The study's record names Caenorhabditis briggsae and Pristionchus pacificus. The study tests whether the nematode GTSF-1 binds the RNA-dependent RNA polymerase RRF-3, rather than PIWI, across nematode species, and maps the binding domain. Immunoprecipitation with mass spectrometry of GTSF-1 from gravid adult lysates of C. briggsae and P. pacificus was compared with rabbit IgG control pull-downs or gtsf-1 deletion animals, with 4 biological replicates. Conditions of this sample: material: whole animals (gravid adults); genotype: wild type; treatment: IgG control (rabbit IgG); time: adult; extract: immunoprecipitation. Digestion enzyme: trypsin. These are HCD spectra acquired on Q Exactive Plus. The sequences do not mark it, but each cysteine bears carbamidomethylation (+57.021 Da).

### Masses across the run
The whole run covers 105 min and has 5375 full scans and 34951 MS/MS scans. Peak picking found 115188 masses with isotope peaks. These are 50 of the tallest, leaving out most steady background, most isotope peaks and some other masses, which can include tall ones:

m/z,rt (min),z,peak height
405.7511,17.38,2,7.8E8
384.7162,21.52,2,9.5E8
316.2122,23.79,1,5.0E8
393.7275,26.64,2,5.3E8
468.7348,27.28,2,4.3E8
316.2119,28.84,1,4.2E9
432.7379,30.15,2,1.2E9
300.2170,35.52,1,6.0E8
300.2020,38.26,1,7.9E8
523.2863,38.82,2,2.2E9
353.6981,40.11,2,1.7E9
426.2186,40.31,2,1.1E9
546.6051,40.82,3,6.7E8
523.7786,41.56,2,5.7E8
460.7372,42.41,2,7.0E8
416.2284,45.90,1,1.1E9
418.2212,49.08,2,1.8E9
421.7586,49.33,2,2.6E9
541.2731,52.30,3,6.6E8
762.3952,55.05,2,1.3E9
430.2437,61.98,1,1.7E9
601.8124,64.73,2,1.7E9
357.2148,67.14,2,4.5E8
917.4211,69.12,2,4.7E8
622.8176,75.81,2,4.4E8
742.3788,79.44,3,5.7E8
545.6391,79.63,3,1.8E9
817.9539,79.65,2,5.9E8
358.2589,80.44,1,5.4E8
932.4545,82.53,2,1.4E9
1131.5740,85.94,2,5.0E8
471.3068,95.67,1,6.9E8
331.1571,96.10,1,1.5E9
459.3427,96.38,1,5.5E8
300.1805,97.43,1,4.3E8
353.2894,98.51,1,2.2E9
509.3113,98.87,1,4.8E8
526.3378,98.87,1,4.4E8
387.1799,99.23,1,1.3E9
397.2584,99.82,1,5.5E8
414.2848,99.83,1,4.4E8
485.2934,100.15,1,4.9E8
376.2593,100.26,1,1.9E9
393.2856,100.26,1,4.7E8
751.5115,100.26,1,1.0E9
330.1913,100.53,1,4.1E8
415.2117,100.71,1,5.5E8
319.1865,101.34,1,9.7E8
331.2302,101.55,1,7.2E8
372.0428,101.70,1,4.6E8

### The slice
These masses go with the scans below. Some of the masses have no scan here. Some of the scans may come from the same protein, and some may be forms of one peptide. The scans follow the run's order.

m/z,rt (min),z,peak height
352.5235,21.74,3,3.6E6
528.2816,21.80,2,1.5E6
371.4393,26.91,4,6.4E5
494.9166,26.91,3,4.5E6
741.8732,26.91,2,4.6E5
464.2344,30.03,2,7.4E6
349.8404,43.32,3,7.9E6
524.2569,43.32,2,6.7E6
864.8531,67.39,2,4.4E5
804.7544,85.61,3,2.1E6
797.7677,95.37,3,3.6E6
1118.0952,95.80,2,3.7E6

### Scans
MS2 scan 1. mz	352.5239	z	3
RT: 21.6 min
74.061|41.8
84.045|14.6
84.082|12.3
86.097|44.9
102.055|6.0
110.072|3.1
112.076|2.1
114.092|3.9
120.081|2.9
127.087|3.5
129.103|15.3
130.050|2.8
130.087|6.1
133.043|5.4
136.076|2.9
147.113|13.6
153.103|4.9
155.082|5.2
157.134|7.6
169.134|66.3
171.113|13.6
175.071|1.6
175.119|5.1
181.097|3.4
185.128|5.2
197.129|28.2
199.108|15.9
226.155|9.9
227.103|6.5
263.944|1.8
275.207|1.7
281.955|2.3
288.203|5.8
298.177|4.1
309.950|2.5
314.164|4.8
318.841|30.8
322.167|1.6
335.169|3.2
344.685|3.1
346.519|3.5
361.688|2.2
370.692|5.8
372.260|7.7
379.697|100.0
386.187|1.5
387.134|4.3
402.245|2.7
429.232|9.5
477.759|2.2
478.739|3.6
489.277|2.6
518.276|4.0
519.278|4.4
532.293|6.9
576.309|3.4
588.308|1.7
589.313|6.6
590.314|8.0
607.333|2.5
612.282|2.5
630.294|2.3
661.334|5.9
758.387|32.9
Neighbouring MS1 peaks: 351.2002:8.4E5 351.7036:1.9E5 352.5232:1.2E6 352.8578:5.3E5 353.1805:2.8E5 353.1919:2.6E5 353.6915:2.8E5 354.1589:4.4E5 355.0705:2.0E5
ID: TPVPECPKK - 99%
Protein: Uncharacterized protein (WBGene00277695, A0A2A6BJQ7, Pristionchus pacificus)
Identified fragments:
74.061|41.8 [y1^2+]
84.045|14.6 [E-18 immonium]
84.082|12.3 [K-17 immonium]
86.097|44.9 [?]
102.055|6.0 [E immonium]
110.072|3.1 [?]
112.076|2.1 [?]
114.092|3.9 [?]
120.081|2.9 [?]
127.087|3.5 [?]
129.103|15.3 [y1-18]
130.050|2.8 [?]
130.087|6.1 [y1-17]
133.043|5.4 [C(cam) immonium]
136.076|2.9 [?]
147.113|13.6 [y1]
153.103|4.9 [?]
155.082|5.2 [?]
157.134|7.6 [?]
169.134|66.3 [internal PV-28]
171.113|13.6 [a2]
175.071|1.6 [?]
175.119|5.1 [?]
181.097|3.4 [b2-18]
185.128|5.2 [?]
197.129|28.2 [internal PV]
199.108|15.9 [b2]
226.155|9.9 [internal PK]
227.103|6.5 [internal PE]
263.944|1.8 [?]
275.207|1.7 [y2]
281.955|2.3 [?]
288.203|5.8 [?]
298.177|4.1 [b3]
309.950|2.5 [?]
314.164|4.8 [?]
318.841|30.8 [y8^3+]
322.167|1.6 [y5-18^2+]
335.169|3.2 [?]
344.685|3.1 [?]
346.519|3.5 [precursor-18^3+]
361.688|2.2 [?]
370.692|5.8 [y6-18^2+]
372.260|7.7 [y3]
379.697|100.0 [y6^2+]
386.187|1.5 [internal CPK]
387.134|4.3 [internal PEC]
402.245|2.7 [?]
429.232|9.5 [y7^2+]
477.759|2.2 [y8^2+]
478.739|3.6 [?]
489.277|2.6 [?]
518.276|4.0 [?]
519.278|4.4 [?]
532.293|6.9 [y4]
576.309|3.4 [?]
588.308|1.7 [?]
589.313|6.6 [?]
590.314|8.0 [?]
607.333|2.5 [?]
612.282|2.5 [internal PECPK]
630.294|2.3 [?]
661.334|5.9 [y5]
758.387|32.9 [y6]

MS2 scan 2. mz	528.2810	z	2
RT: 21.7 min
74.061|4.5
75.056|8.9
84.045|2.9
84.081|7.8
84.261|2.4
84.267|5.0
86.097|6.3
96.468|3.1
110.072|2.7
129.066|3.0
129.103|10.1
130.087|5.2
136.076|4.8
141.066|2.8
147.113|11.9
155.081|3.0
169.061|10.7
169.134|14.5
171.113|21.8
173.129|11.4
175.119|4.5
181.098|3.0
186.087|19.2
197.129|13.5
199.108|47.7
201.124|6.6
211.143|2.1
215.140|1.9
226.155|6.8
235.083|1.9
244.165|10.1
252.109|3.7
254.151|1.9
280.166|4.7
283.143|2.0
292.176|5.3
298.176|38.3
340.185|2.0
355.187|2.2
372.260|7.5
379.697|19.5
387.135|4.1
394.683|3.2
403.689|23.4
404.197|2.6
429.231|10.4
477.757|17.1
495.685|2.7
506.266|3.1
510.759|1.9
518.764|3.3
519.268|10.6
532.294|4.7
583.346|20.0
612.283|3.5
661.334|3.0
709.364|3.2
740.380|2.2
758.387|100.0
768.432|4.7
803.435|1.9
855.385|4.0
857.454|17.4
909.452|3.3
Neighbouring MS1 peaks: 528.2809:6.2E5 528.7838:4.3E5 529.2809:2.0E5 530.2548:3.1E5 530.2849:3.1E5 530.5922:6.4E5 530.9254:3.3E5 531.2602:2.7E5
The same neutral mass as scan 1, at another charge and at about the same time. Recurring here: scan 1's y1, y3, y4, y5, y6, y6^2+, y7^2+ and y8^2+.
ID: TPVPECPKK - 98%
Protein: Uncharacterized protein (WBGene00277695, A0A2A6BJQ7, Pristionchus pacificus)
Identified fragments:
74.061|4.5 [a1]
75.056|8.9 [?]
84.045|2.9 [E-18 immonium]
84.081|7.8 [K-17 immonium]
84.261|2.4 [?]
84.267|5.0 [?]
86.097|6.3 [?]
96.468|3.1 [?]
110.072|2.7 [?]
129.066|3.0 [?]
129.103|10.1 [y1-18]
130.087|5.2 [y1-17]
136.076|4.8 [?]
141.066|2.8 [?]
147.113|11.9 [y1]
155.081|3.0 [?]
169.061|10.7 [?]
169.134|14.5 [internal PV-28]
171.113|21.8 [a2]
173.129|11.4 [?]
175.119|4.5 [?]
181.098|3.0 [b2-18]
186.087|19.2 [?]
197.129|13.5 [internal PV]
199.108|47.7 [b2]
201.124|6.6 [?]
211.143|2.1 [?]
215.140|1.9 [?]
226.155|6.8 [internal PK]
235.083|1.9 [?]
244.165|10.1 [?]
252.109|3.7 [?]
254.151|1.9 [?]
280.166|4.7 [b3-18]
283.143|2.0 [?]
292.176|5.3 [?]
298.176|38.3 [b3]
340.185|2.0 [?]
355.187|2.2 [?]
372.260|7.5 [y3]
379.697|19.5 [y6^2+]
387.135|4.1 [internal PEC]
394.683|3.2 [?]
403.689|23.4 [?]
404.197|2.6 [?]
429.231|10.4 [y7^2+]
477.757|17.1 [y8^2+]
495.685|2.7 [?]
506.266|3.1 [b5-18]
510.759|1.9 [?]
518.764|3.3 [?]
519.268|10.6 [?]
532.294|4.7 [y4]
583.346|20.0 [?]
612.283|3.5 [internal PECPK]
661.334|3.0 [y5]
709.364|3.2 [?]
740.380|2.2 [y6-18]
758.387|100.0 [y6]
768.432|4.7 [?]
803.435|1.9 [?]
855.385|4.0 [?]
857.454|17.4 [y7]
909.452|3.3 [b8]

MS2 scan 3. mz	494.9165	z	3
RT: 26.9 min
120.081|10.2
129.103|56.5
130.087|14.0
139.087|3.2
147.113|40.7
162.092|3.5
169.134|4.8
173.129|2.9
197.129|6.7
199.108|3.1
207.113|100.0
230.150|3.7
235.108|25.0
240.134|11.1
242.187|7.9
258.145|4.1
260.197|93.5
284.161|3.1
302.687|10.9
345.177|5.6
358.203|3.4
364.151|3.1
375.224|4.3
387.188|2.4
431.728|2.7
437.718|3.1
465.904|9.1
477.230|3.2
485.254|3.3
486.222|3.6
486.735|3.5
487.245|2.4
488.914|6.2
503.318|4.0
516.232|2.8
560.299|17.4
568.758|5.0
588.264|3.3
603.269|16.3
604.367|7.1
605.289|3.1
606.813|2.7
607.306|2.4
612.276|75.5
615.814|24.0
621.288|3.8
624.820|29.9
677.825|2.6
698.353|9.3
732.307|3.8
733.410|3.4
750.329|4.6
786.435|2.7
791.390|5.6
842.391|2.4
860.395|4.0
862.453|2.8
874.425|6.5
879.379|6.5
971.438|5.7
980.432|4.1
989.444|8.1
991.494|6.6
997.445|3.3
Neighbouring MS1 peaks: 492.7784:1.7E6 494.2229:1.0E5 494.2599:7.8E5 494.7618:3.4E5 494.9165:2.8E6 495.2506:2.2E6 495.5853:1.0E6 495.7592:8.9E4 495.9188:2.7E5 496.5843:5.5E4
ID: SFEKEEETKDIK - 99%
Protein: Uncharacterized protein (WBGene00277695, A0A2A6BJQ7, Pristionchus pacificus)
Identified fragments:
120.081|10.2 [F immonium]
129.103|56.5 [y1-18]
130.087|14.0 [y1-17]
139.087|3.2 [?]
147.113|40.7 [y1]
162.092|3.5 [?]
169.134|4.8 [?]
173.129|2.9 [?]
197.129|6.7 [?]
199.108|3.1 [?]
207.113|100.0 [a2]
230.150|3.7 [internal TK]
235.108|25.0 [b2]
240.134|11.1 [internal EK-18]
242.187|7.9 [y2-18]
258.145|4.1 [internal EK]
260.197|93.5 [y2]
284.161|3.1 [?]
302.687|10.9 [y5^2+]
345.177|5.6 [internal TKD]
358.203|3.4 [?]
364.151|3.1 [b3]
375.224|4.3 [y3]
387.188|2.4 [internal EKE]
431.728|2.7 [y7^2+]
437.718|3.1 [?]
465.904|9.1 [y11^3+]
477.230|3.2 [?]
485.254|3.3 [?]
486.222|3.6 [?]
486.735|3.5 [?]
487.245|2.4 [y8-18^2+]
488.914|6.2 [precursor-18^3+]
503.318|4.0 [y4]
516.232|2.8 [internal EKEE]
560.299|17.4 [y9^2+]
568.758|5.0 [?]
588.264|3.3 [?]
603.269|16.3 [?]
604.367|7.1 [y5]
605.289|3.1 [?]
606.813|2.7 [?]
607.306|2.4 [?]
612.276|75.5 [b10^2+]
615.814|24.0 [y10-18^2+]
621.288|3.8 [b5]
624.820|29.9 [y10^2+]
677.825|2.6 [?]
698.353|9.3 [y11^2+]
732.307|3.8 [?]
733.410|3.4 [y6]
750.329|4.6 [b6]
786.435|2.7 [?]
791.390|5.6 [?]
842.391|2.4 [?]
860.395|4.0 [?]
862.453|2.8 [y7]
874.425|6.5 [?]
879.379|6.5 [b7]
971.438|5.7 [?]
980.432|4.1 [?]
989.444|8.1 [?]
991.494|6.6 [y8]
997.445|3.3 [?]

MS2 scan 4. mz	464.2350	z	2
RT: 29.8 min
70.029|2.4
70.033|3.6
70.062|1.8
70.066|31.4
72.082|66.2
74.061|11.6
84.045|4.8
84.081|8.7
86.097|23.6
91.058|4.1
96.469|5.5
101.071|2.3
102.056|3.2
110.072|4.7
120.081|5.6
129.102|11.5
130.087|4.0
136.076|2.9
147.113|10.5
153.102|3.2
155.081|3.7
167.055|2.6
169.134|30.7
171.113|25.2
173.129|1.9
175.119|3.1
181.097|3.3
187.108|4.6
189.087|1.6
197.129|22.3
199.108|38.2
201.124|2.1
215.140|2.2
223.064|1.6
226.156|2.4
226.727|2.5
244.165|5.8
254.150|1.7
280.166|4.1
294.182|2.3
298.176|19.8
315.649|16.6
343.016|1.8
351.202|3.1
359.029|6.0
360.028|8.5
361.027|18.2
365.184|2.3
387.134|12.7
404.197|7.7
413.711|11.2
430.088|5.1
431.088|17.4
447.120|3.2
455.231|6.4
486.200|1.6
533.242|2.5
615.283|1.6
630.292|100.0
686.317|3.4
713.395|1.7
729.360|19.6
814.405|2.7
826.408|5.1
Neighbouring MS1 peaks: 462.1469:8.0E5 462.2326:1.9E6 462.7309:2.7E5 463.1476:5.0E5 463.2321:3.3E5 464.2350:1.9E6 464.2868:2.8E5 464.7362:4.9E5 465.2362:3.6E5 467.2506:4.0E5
Against scan 2, this peptide measures about 128.09 Da lighter. Shared peaks include that scan's b2, b3 and y1. Shifted by that mass, divided by the ion's charge: scan 2's y3 to 244.165 (y2 here), y4 to 404.197 (y3 here), y5 to 533.242 (y4 here), y6 to 630.292 (y5 here), y6^2+ to 315.649 (y5^2+ here).
ID: TPVPECPK - 99%
Protein: Uncharacterized protein (WBGene00277695, A0A2A6BJQ7, Pristionchus pacificus)
Identified fragments:
70.029|2.4 [?]
70.033|3.6 [?]
70.062|1.8 [?]
70.066|31.4 [P immonium]
72.082|66.2 [V immonium]
74.061|11.6 [a1]
84.045|4.8 [E-18 immonium]
84.081|8.7 [K-17 immonium]
86.097|23.6 [?]
91.058|4.1 [?]
96.469|5.5 [?]
101.071|2.3 [?]
102.056|3.2 [E immonium]
110.072|4.7 [?]
120.081|5.6 [?]
129.102|11.5 [y1-18]
130.087|4.0 [y1-17]
136.076|2.9 [?]
147.113|10.5 [y1]
153.102|3.2 [?]
155.081|3.7 [?]
167.055|2.6 [?]
169.134|30.7 [internal PV-28]
171.113|25.2 [a2]
173.129|1.9 [?]
175.119|3.1 [?]
181.097|3.3 [b2-18]
187.108|4.6 [?]
189.087|1.6 [?]
197.129|22.3 [internal PV]
199.108|38.2 [b2]
201.124|2.1 [?]
215.140|2.2 [?]
223.064|1.6 [?]
226.156|2.4 [y2-18]
226.727|2.5 [?]
244.165|5.8 [y2]
254.150|1.7 [?]
280.166|4.1 [b3-18]
294.182|2.3 [internal PVP]
298.176|19.8 [b3]
315.649|16.6 [y5^2+]
343.016|1.8 [?]
351.202|3.1 [?]
359.029|6.0 [?]
360.028|8.5 [?]
361.027|18.2 [?]
365.184|2.3 [y6^2+]
387.134|12.7 [internal PEC]
404.197|7.7 [y3]
413.711|11.2 [y7^2+]
430.088|5.1 [?]
431.088|17.4 [?]
447.120|3.2 [?]
455.231|6.4 [precursor-18^2+]
486.200|1.6 [internal VPEC]
533.242|2.5 [y4]
615.283|1.6 [?]
630.292|100.0 [y5]
686.317|3.4 [?]
713.395|1.7 [?]
729.360|19.6 [y6]
814.405|2.7 [?]
826.408|5.1 [y7]

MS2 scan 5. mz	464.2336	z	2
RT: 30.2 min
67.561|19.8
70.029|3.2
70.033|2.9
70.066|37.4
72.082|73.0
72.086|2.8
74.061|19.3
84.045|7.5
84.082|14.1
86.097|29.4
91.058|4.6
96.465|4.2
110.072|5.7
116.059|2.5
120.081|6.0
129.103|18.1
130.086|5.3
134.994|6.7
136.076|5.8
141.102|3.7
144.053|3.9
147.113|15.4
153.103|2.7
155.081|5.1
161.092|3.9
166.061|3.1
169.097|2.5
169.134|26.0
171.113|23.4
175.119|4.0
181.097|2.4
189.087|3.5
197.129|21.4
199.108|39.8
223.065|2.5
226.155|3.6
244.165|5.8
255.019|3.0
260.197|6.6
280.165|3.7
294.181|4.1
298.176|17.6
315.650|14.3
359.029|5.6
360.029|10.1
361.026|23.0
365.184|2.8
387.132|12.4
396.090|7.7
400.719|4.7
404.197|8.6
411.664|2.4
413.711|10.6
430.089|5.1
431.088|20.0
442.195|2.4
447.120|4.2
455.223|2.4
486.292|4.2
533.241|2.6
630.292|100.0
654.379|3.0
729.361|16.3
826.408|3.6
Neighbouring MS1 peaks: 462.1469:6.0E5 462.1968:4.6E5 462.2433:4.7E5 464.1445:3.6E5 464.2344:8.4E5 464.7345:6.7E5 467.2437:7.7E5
Same precursor as scan 4 and at about the same time. The peaks in common include that scan's y3, y4, y5, y5^2+, y6, y6^2+, y7 and y7^2+.
ID: TPVPECPK - 99%
Protein: Uncharacterized protein (WBGene00277695, A0A2A6BJQ7, Pristionchus pacificus)
Identified fragments:
67.561|19.8 [?]
70.029|3.2 [?]
70.033|2.9 [?]
70.066|37.4 [P immonium]
72.082|73.0 [V immonium]
72.086|2.8 [?]
74.061|19.3 [a1]
84.045|7.5 [E-18 immonium]
84.082|14.1 [K-17 immonium]
86.097|29.4 [?]
91.058|4.6 [?]
96.465|4.2 [?]
110.072|5.7 [?]
116.059|2.5 [?]
120.081|6.0 [?]
129.103|18.1 [y1-18]
130.086|5.3 [y1-17]
134.994|6.7 [?]
136.076|5.8 [?]
141.102|3.7 [?]
144.053|3.9 [?]
147.113|15.4 [y1]
153.103|2.7 [?]
155.081|5.1 [?]
161.092|3.9 [?]
166.061|3.1 [?]
169.097|2.5 [?]
169.134|26.0 [internal PV-28]
171.113|23.4 [a2]
175.119|4.0 [?]
181.097|2.4 [b2-18]
189.087|3.5 [?]
197.129|21.4 [internal PV]
199.108|39.8 [b2]
223.065|2.5 [?]
226.155|3.6 [y2-18]
244.165|5.8 [y2]
255.019|3.0 [?]
260.197|6.6 [?]
280.165|3.7 [b3-18]
294.181|4.1 [internal PVP]
298.176|17.6 [b3]
315.650|14.3 [y5^2+]
359.029|5.6 [?]
360.029|10.1 [?]
361.026|23.0 [?]
365.184|2.8 [y6^2+]
387.132|12.4 [internal PEC]
396.090|7.7 [?]
400.719|4.7 [?]
404.197|8.6 [y3]
411.664|2.4 [?]
413.711|10.6 [y7^2+]
430.089|5.1 [?]
431.088|20.0 [?]
442.195|2.4 [?]
447.120|4.2 [?]
455.223|2.4 [?]
486.292|4.2 [?]
533.241|2.6 [y4]
630.292|100.0 [y5]
654.379|3.0 [?]
729.361|16.3 [y6]
826.408|3.6 [y7]

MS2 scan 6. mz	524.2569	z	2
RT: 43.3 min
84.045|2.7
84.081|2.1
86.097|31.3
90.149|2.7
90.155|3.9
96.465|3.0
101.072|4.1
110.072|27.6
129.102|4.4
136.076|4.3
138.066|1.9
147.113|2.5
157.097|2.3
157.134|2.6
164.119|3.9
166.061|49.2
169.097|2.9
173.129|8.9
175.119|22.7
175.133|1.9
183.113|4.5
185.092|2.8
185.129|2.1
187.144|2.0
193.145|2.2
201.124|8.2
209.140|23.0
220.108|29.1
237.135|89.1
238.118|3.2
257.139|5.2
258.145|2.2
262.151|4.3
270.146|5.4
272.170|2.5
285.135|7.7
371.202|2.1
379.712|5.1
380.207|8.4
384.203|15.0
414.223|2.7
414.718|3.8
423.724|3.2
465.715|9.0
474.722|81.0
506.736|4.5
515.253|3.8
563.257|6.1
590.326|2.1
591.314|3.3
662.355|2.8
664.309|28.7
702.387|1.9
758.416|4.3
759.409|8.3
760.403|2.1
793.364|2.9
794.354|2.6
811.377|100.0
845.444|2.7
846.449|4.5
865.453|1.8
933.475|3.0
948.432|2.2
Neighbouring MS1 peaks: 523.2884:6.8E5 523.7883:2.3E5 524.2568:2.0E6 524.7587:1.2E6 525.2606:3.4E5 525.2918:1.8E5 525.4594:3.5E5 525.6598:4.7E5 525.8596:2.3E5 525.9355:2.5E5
ID: VHFTCLDR - 99%
Protein: Uncharacterized protein (WBGene00277695, A0A2A6BJQ7, Pristionchus pacificus)
Identified fragments:
84.045|2.7 [?]
84.081|2.1 [?]
86.097|31.3 [L/I immonium]
90.149|2.7 [?]
90.155|3.9 [?]
96.465|3.0 [?]
101.072|4.1 [?]
110.072|27.6 [H immonium]
129.102|4.4 [?]
136.076|4.3 [?]
138.066|1.9 [?]
147.113|2.5 [?]
157.097|2.3 [?]
157.134|2.6 [?]
164.119|3.9 [?]
166.061|49.2 [?]
169.097|2.9 [?]
173.129|8.9 [?]
175.119|22.7 [y1]
175.133|1.9 [?]
183.113|4.5 [?]
185.092|2.8 [?]
185.129|2.1 [?]
187.144|2.0 [?]
193.145|2.2 [?]
201.124|8.2 [?]
209.140|23.0 [a2]
220.108|29.1 [?]
237.135|89.1 [b2]
238.118|3.2 [?]
257.139|5.2 [internal HF-28]
258.145|2.2 [?]
262.151|4.3 [?]
270.146|5.4 [?]
272.170|2.5 [?]
285.135|7.7 [internal HF]
371.202|2.1 [?]
379.712|5.1 [?]
380.207|8.4 [?]
384.203|15.0 [b3]
414.223|2.7 [?]
414.718|3.8 [?]
423.724|3.2 [?]
465.715|9.0 [y7-18^2+]
474.722|81.0 [y7^2+]
506.736|4.5 [?]
515.253|3.8 [precursor-18^2+]
563.257|6.1 [y4]
590.326|2.1 [?]
591.314|3.3 [?]
662.355|2.8 [?]
664.309|28.7 [y5]
702.387|1.9 [?]
758.416|4.3 [?]
759.409|8.3 [?]
760.403|2.1 [?]
793.364|2.9 [y6-18]
794.354|2.6 [y6-17]
811.377|100.0 [y6]
845.444|2.7 [?]
846.449|4.5 [?]
865.453|1.8 [?]
933.475|3.0 [?]
948.432|2.2 [y7]

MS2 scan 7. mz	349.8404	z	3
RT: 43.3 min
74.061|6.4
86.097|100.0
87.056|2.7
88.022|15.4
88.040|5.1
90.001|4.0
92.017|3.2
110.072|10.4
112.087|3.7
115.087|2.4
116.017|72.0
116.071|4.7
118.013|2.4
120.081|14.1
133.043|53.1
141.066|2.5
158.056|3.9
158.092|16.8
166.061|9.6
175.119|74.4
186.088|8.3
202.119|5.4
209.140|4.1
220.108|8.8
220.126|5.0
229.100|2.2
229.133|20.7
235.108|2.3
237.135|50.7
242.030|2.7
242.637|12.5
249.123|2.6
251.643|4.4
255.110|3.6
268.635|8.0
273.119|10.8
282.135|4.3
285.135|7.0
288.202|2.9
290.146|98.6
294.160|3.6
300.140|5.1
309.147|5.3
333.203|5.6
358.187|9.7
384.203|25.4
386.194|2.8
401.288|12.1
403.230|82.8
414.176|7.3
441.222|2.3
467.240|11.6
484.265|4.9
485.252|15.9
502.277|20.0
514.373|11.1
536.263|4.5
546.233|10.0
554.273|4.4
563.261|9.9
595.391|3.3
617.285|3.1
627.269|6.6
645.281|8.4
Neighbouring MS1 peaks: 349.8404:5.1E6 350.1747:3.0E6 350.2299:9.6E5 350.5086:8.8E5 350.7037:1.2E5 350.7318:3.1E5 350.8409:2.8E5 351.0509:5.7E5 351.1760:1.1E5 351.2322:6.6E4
The same neutral mass as scan 6, at another charge and at about the same time. The peaks in common include scan 6's b2, b3, y1 and y4.
ID: VHFTCLDR - 99%
Protein: Uncharacterized protein (WBGene00277695, A0A2A6BJQ7, Pristionchus pacificus)
Identified fragments:
74.061|6.4 [T immonium]
86.097|100.0 [L/I immonium]
87.056|2.7 [?]
88.022|15.4 [?]
88.040|5.1 [D immonium]
90.001|4.0 [?]
92.017|3.2 [?]
110.072|10.4 [H immonium]
112.087|3.7 [R-17 immonium]
115.087|2.4 [?]
116.017|72.0 [?]
116.071|4.7 [?]
118.013|2.4 [?]
120.081|14.1 [F immonium]
133.043|53.1 [C(cam) immonium]
141.066|2.5 [?]
158.056|3.9 [?]
158.092|16.8 [y1-17]
166.061|9.6 [?]
175.119|74.4 [y1]
186.088|8.3 [?]
202.119|5.4 [y3^2+]
209.140|4.1 [a2]
220.108|8.8 [?]
220.126|5.0 [?]
229.100|2.2 [?]
229.133|20.7 [?]
235.108|2.3 [?]
237.135|50.7 [b2]
242.030|2.7 [?]
242.637|12.5 [?]
249.123|2.6 [internal FT]
251.643|4.4 [?]
255.110|3.6 [?]
268.635|8.0 [?]
273.119|10.8 [y2-17]
282.135|4.3 [y4^2+]
285.135|7.0 [internal HF]
288.202|2.9 [?]
290.146|98.6 [y2]
294.160|3.6 [?]
300.140|5.1 [?]
309.147|5.3 [?]
333.203|5.6 [?]
358.187|9.7 [?]
384.203|25.4 [b3]
386.194|2.8 [?]
401.288|12.1 [?]
403.230|82.8 [y3]
414.176|7.3 [?]
441.222|2.3 [?]
467.240|11.6 [b4-18]
484.265|4.9 [?]
485.252|15.9 [b4]
502.277|20.0 [?]
514.373|11.1 [?]
536.263|4.5 [?]
546.233|10.0 [y4-17]
554.273|4.4 [?]
563.261|9.9 [y4]
595.391|3.3 [?]
617.285|3.1 [a5]
627.269|6.6 [b5-18]
645.281|8.4 [b5]

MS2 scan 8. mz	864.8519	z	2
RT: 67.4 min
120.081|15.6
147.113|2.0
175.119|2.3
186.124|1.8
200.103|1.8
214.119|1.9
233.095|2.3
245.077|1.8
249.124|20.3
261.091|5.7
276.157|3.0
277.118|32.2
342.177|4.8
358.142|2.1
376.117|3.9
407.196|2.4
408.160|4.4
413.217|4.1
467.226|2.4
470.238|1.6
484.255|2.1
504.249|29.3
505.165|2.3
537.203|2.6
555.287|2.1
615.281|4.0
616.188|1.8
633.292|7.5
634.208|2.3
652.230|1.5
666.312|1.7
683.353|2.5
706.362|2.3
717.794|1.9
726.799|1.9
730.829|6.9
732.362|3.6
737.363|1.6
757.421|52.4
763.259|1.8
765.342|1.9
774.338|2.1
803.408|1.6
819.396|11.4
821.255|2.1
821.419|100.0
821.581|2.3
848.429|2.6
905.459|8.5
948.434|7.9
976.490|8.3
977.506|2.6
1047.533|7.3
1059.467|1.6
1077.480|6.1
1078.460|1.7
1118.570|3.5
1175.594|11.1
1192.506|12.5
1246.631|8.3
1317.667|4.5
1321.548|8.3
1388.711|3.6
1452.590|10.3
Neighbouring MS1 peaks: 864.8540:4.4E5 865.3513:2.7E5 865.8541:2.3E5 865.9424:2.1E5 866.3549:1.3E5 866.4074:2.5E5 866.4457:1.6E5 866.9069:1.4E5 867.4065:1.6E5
ID: FEMEDEESVEPMEK - 99%
Protein: Uncharacterized protein (WBGene00277695, A0A2A6BJQ7, Pristionchus pacificus)
Identified fragments:
120.081|15.6 [F immonium]
147.113|2.0 [y1]
175.119|2.3 [?]
186.124|1.8 [?]
200.103|1.8 [?]
214.119|1.9 [?]
233.095|2.3 [internal EM-28]
245.077|1.8 [internal ED]
249.124|20.3 [a2]
261.091|5.7 [internal EM]
276.157|3.0 [y2]
277.118|32.2 [b2]
342.177|4.8 [?]
358.142|2.1 [internal EPM]
376.117|3.9 [internal MED]
407.196|2.4 [y3]
408.160|4.4 [b3]
413.217|4.1 [?]
467.226|2.4 [?]
470.238|1.6 [?]
484.255|2.1 [?]
504.249|29.3 [y4]
505.165|2.3 [internal EMED]
537.203|2.6 [b4]
555.287|2.1 [?]
615.281|4.0 [y5-18]
616.188|1.8 [?]
633.292|7.5 [y5]
634.208|2.3 [?]
652.230|1.5 [b5]
666.312|1.7 [?]
683.353|2.5 [?]
706.362|2.3 [?]
717.794|1.9 [y12-18^2+]
726.799|1.9 [y12^2+]
730.829|6.9 [?]
732.362|3.6 [y6]
737.363|1.6 [?]
757.421|52.4 [?]
763.259|1.8 [b6-18]
765.342|1.9 [?]
774.338|2.1 [?]
803.408|1.6 [?]
819.396|11.4 [y7]
821.255|2.1 [?]
821.419|100.0 [?]
821.581|2.3 [?]
848.429|2.6 [?]
905.459|8.5 [?]
948.434|7.9 [y8]
976.490|8.3 [?]
977.506|2.6 [?]
1047.533|7.3 [?]
1059.467|1.6 [y9-18]
1077.480|6.1 [y9]
1078.460|1.7 [?]
1118.570|3.5 [?]
1175.594|11.1 [?]
1192.506|12.5 [y10]
1246.631|8.3 [?]
1317.667|4.5 [?]
1321.548|8.3 [y11]
1388.711|3.6 [?]
1452.590|10.3 [y12]

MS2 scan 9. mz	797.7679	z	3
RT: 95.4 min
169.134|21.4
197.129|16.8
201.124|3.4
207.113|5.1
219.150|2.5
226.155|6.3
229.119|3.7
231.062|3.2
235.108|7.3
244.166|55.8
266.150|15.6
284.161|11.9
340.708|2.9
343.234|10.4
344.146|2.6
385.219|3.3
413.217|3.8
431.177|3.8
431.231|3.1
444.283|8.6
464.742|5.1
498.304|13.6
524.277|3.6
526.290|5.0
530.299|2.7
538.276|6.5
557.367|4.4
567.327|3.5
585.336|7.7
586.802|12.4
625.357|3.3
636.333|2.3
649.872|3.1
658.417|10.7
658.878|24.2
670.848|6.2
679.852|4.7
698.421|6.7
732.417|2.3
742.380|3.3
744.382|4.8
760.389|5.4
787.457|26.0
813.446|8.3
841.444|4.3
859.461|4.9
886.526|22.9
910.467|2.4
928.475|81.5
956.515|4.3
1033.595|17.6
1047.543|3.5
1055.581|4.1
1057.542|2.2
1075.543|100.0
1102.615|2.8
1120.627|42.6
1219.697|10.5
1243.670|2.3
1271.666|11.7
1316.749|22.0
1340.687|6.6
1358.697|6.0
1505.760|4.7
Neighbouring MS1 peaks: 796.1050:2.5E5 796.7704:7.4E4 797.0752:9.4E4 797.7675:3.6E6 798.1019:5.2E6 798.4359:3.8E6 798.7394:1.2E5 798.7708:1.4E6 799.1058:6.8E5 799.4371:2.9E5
ID: RDILSLDDFPVSFVETLTVPK - 99%
Protein: Uncharacterized protein (WBGene00277695, A0A2A6BJQ7, Pristionchus pacificus)
Identified fragments:
169.134|21.4 [internal PV-28]
197.129|16.8 [internal PV]
201.124|3.4 [internal LS]
207.113|5.1 [internal SF-28]
219.150|2.5 [?]
226.155|6.3 [y2-18]
229.119|3.7 [internal DI]
231.062|3.2 [internal DD]
235.108|7.3 [internal SF]
244.166|55.8 [y2]
266.150|15.6 [internal PVS-18]
284.161|11.9 [internal PVS]
340.708|2.9 [b6-18^2+]
343.234|10.4 [y3]
344.146|2.6 [internal LDD]
385.219|3.3 [b3]
413.217|3.8 [?]
431.177|3.8 [internal SLDD]
431.231|3.1 [internal FPVS]
444.283|8.6 [y4]
464.742|5.1 [b8^2+]
498.304|13.6 [b4]
524.277|3.6 [?]
526.290|5.0 [?]
530.299|2.7 [internal PVSFV]
538.276|6.5 [b9^2+]
557.367|4.4 [y5]
567.327|3.5 [b5-18]
585.336|7.7 [b5]
586.802|12.4 [b10^2+]
625.357|3.3 [?]
636.333|2.3 [b11^2+]
649.872|3.1 [y12-18^2+]
658.417|10.7 [y6]
658.878|24.2 [y12^2+]
670.848|6.2 [b12-18^2+]
679.852|4.7 [b12^2+]
698.421|6.7 [b6]
732.417|2.3 [y13^2+]
742.380|3.3 [?]
744.382|4.8 [b13-18^2+]
760.389|5.4 [?]
787.457|26.0 [y7]
813.446|8.3 [b7]
841.444|4.3 [?]
859.461|4.9 [?]
886.526|22.9 [y8]
910.467|2.4 [b8-18]
928.475|81.5 [b8]
956.515|4.3 [?]
1033.595|17.6 [y9]
1047.543|3.5 [a9]
1055.581|4.1 [?]
1057.542|2.2 [b9-18]
1075.543|100.0 [b9]
1102.615|2.8 [y10-18]
1120.627|42.6 [y10]
1219.697|10.5 [y11]
1243.670|2.3 [a11]
1271.666|11.7 [b11]
1316.749|22.0 [y12]
1340.687|6.6 [b12-18]
1358.697|6.0 [b12]
1505.760|4.7 [b13]

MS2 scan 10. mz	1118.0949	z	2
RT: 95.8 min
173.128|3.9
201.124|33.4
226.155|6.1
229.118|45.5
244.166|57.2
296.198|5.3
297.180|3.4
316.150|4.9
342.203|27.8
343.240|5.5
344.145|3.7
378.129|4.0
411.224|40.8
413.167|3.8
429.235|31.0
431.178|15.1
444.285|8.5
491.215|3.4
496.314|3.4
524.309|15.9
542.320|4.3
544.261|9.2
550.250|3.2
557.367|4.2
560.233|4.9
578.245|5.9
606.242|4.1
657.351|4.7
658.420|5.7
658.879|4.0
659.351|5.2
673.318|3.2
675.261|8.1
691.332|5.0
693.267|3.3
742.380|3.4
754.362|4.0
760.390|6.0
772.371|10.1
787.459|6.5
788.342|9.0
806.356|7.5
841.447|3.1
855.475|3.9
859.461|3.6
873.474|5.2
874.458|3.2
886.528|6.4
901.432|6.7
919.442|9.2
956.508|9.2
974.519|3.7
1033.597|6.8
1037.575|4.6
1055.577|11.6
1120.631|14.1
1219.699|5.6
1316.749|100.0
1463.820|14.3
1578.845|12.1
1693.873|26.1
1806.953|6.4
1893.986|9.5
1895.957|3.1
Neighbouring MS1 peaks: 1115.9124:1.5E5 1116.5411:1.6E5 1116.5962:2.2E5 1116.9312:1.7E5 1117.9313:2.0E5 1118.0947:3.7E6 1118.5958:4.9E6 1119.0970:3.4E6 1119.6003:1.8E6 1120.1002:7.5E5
Against scan 9, this peptide measures about 156.11 Da lighter. The peaks in common include scan 9's y6, y7, y8, y9, y10, y11, y12 and y12^2+. Moved by the same mass: scan 9's b3 to 229.118 (b2 here), b4 to 342.203 (b3 here), b5 to 429.235 (b4 here), b6 to 542.320 (b5 here), b7 to 657.351 (b6 here).
ID: DILSLDDFPVSFVETLTVPK - 99%
Protein: Uncharacterized protein (WBGene00277695, A0A2A6BJQ7, Pristionchus pacificus)
Identified fragments:
173.128|3.9 [?]
201.124|33.4 [a2]
226.155|6.1 [y2-18]
229.118|45.5 [b2]
244.166|57.2 [y2]
296.198|5.3 [?]
297.180|3.4 [?]
316.150|4.9 [internal SLD]
342.203|27.8 [b3]
343.240|5.5 [?]
344.145|3.7 [internal LDD]
378.129|4.0 [internal DDF]
411.224|40.8 [b4-18]
413.167|3.8 [?]
429.235|31.0 [b4]
431.178|15.1 [internal SLDD]
444.285|8.5 [y4]
491.215|3.4 [internal LDDF]
496.314|3.4 [?]
524.309|15.9 [b5-18]
542.320|4.3 [b5]
544.261|9.2 [?]
550.250|3.2 [?]
557.367|4.2 [y5]
560.233|4.9 [?]
578.245|5.9 [?]
606.242|4.1 [?]
657.351|4.7 [b6]
658.420|5.7 [y6]
658.879|4.0 [y12^2+]
659.351|5.2 [?]
673.318|3.2 [?]
675.261|8.1 [?]
691.332|5.0 [?]
693.267|3.3 [?]
742.380|3.4 [?]
754.362|4.0 [b7-18]
760.390|6.0 [?]
772.371|10.1 [b7]
787.459|6.5 [y7]
788.342|9.0 [?]
806.356|7.5 [?]
841.447|3.1 [?]
855.475|3.9 [?]
859.461|3.6 [?]
873.474|5.2 [?]
874.458|3.2 [?]
886.528|6.4 [y8]
901.432|6.7 [b8-18]
919.442|9.2 [b8]
956.508|9.2 [?]
974.519|3.7 [?]
1033.597|6.8 [y9]
1037.575|4.6 [?]
1055.577|11.6 [?]
1120.631|14.1 [y10]
1219.699|5.6 [y11]
1316.749|100.0 [y12]
1463.820|14.3 [y13]
1578.845|12.1 [y14]
1693.873|26.1 [y15]
1806.953|6.4 [y16]
1893.986|9.5 [y17]
1895.957|3.1 [?]

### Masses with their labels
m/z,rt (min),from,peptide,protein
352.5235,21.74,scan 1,TPVPECPKK,Uncharacterized protein (A0A2A6BJQ7)
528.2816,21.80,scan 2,TPVPECPKK,Uncharacterized protein (A0A2A6BJQ7)
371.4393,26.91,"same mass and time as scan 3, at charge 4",SFEKEEETKDIK,Uncharacterized protein (A0A2A6BJQ7)
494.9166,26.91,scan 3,SFEKEEETKDIK,Uncharacterized protein (A0A2A6BJQ7)
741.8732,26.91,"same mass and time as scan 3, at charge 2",SFEKEEETKDIK,Uncharacterized protein (A0A2A6BJQ7)
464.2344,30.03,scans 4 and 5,TPVPECPK,Uncharacterized protein (A0A2A6BJQ7)
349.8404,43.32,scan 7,VHFTCLDR,Uncharacterized protein (A0A2A6BJQ7)
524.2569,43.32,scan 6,VHFTCLDR,Uncharacterized protein (A0A2A6BJQ7)
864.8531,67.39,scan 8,FEMEDEESVEPMEK,Uncharacterized protein (A0A2A6BJQ7)
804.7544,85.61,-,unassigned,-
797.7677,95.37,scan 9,RDILSLDDFPVSFVETLTVPK,Uncharacterized protein (A0A2A6BJQ7)
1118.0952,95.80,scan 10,DILSLDDFPVSFVETLTVPK,Uncharacterized protein (A0A2A6BJQ7)

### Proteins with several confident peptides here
- Scans 1, 2, 3, 4, 5, 6, 7, 8, 9 and 10: 7 peptides of Uncharacterized protein (WBGene00277695, A0A2A6BJQ7, Pristionchus pacificus). These scans cover residues 1565-1578, 1593-1621 and 1635-1655 of its 1660 residues.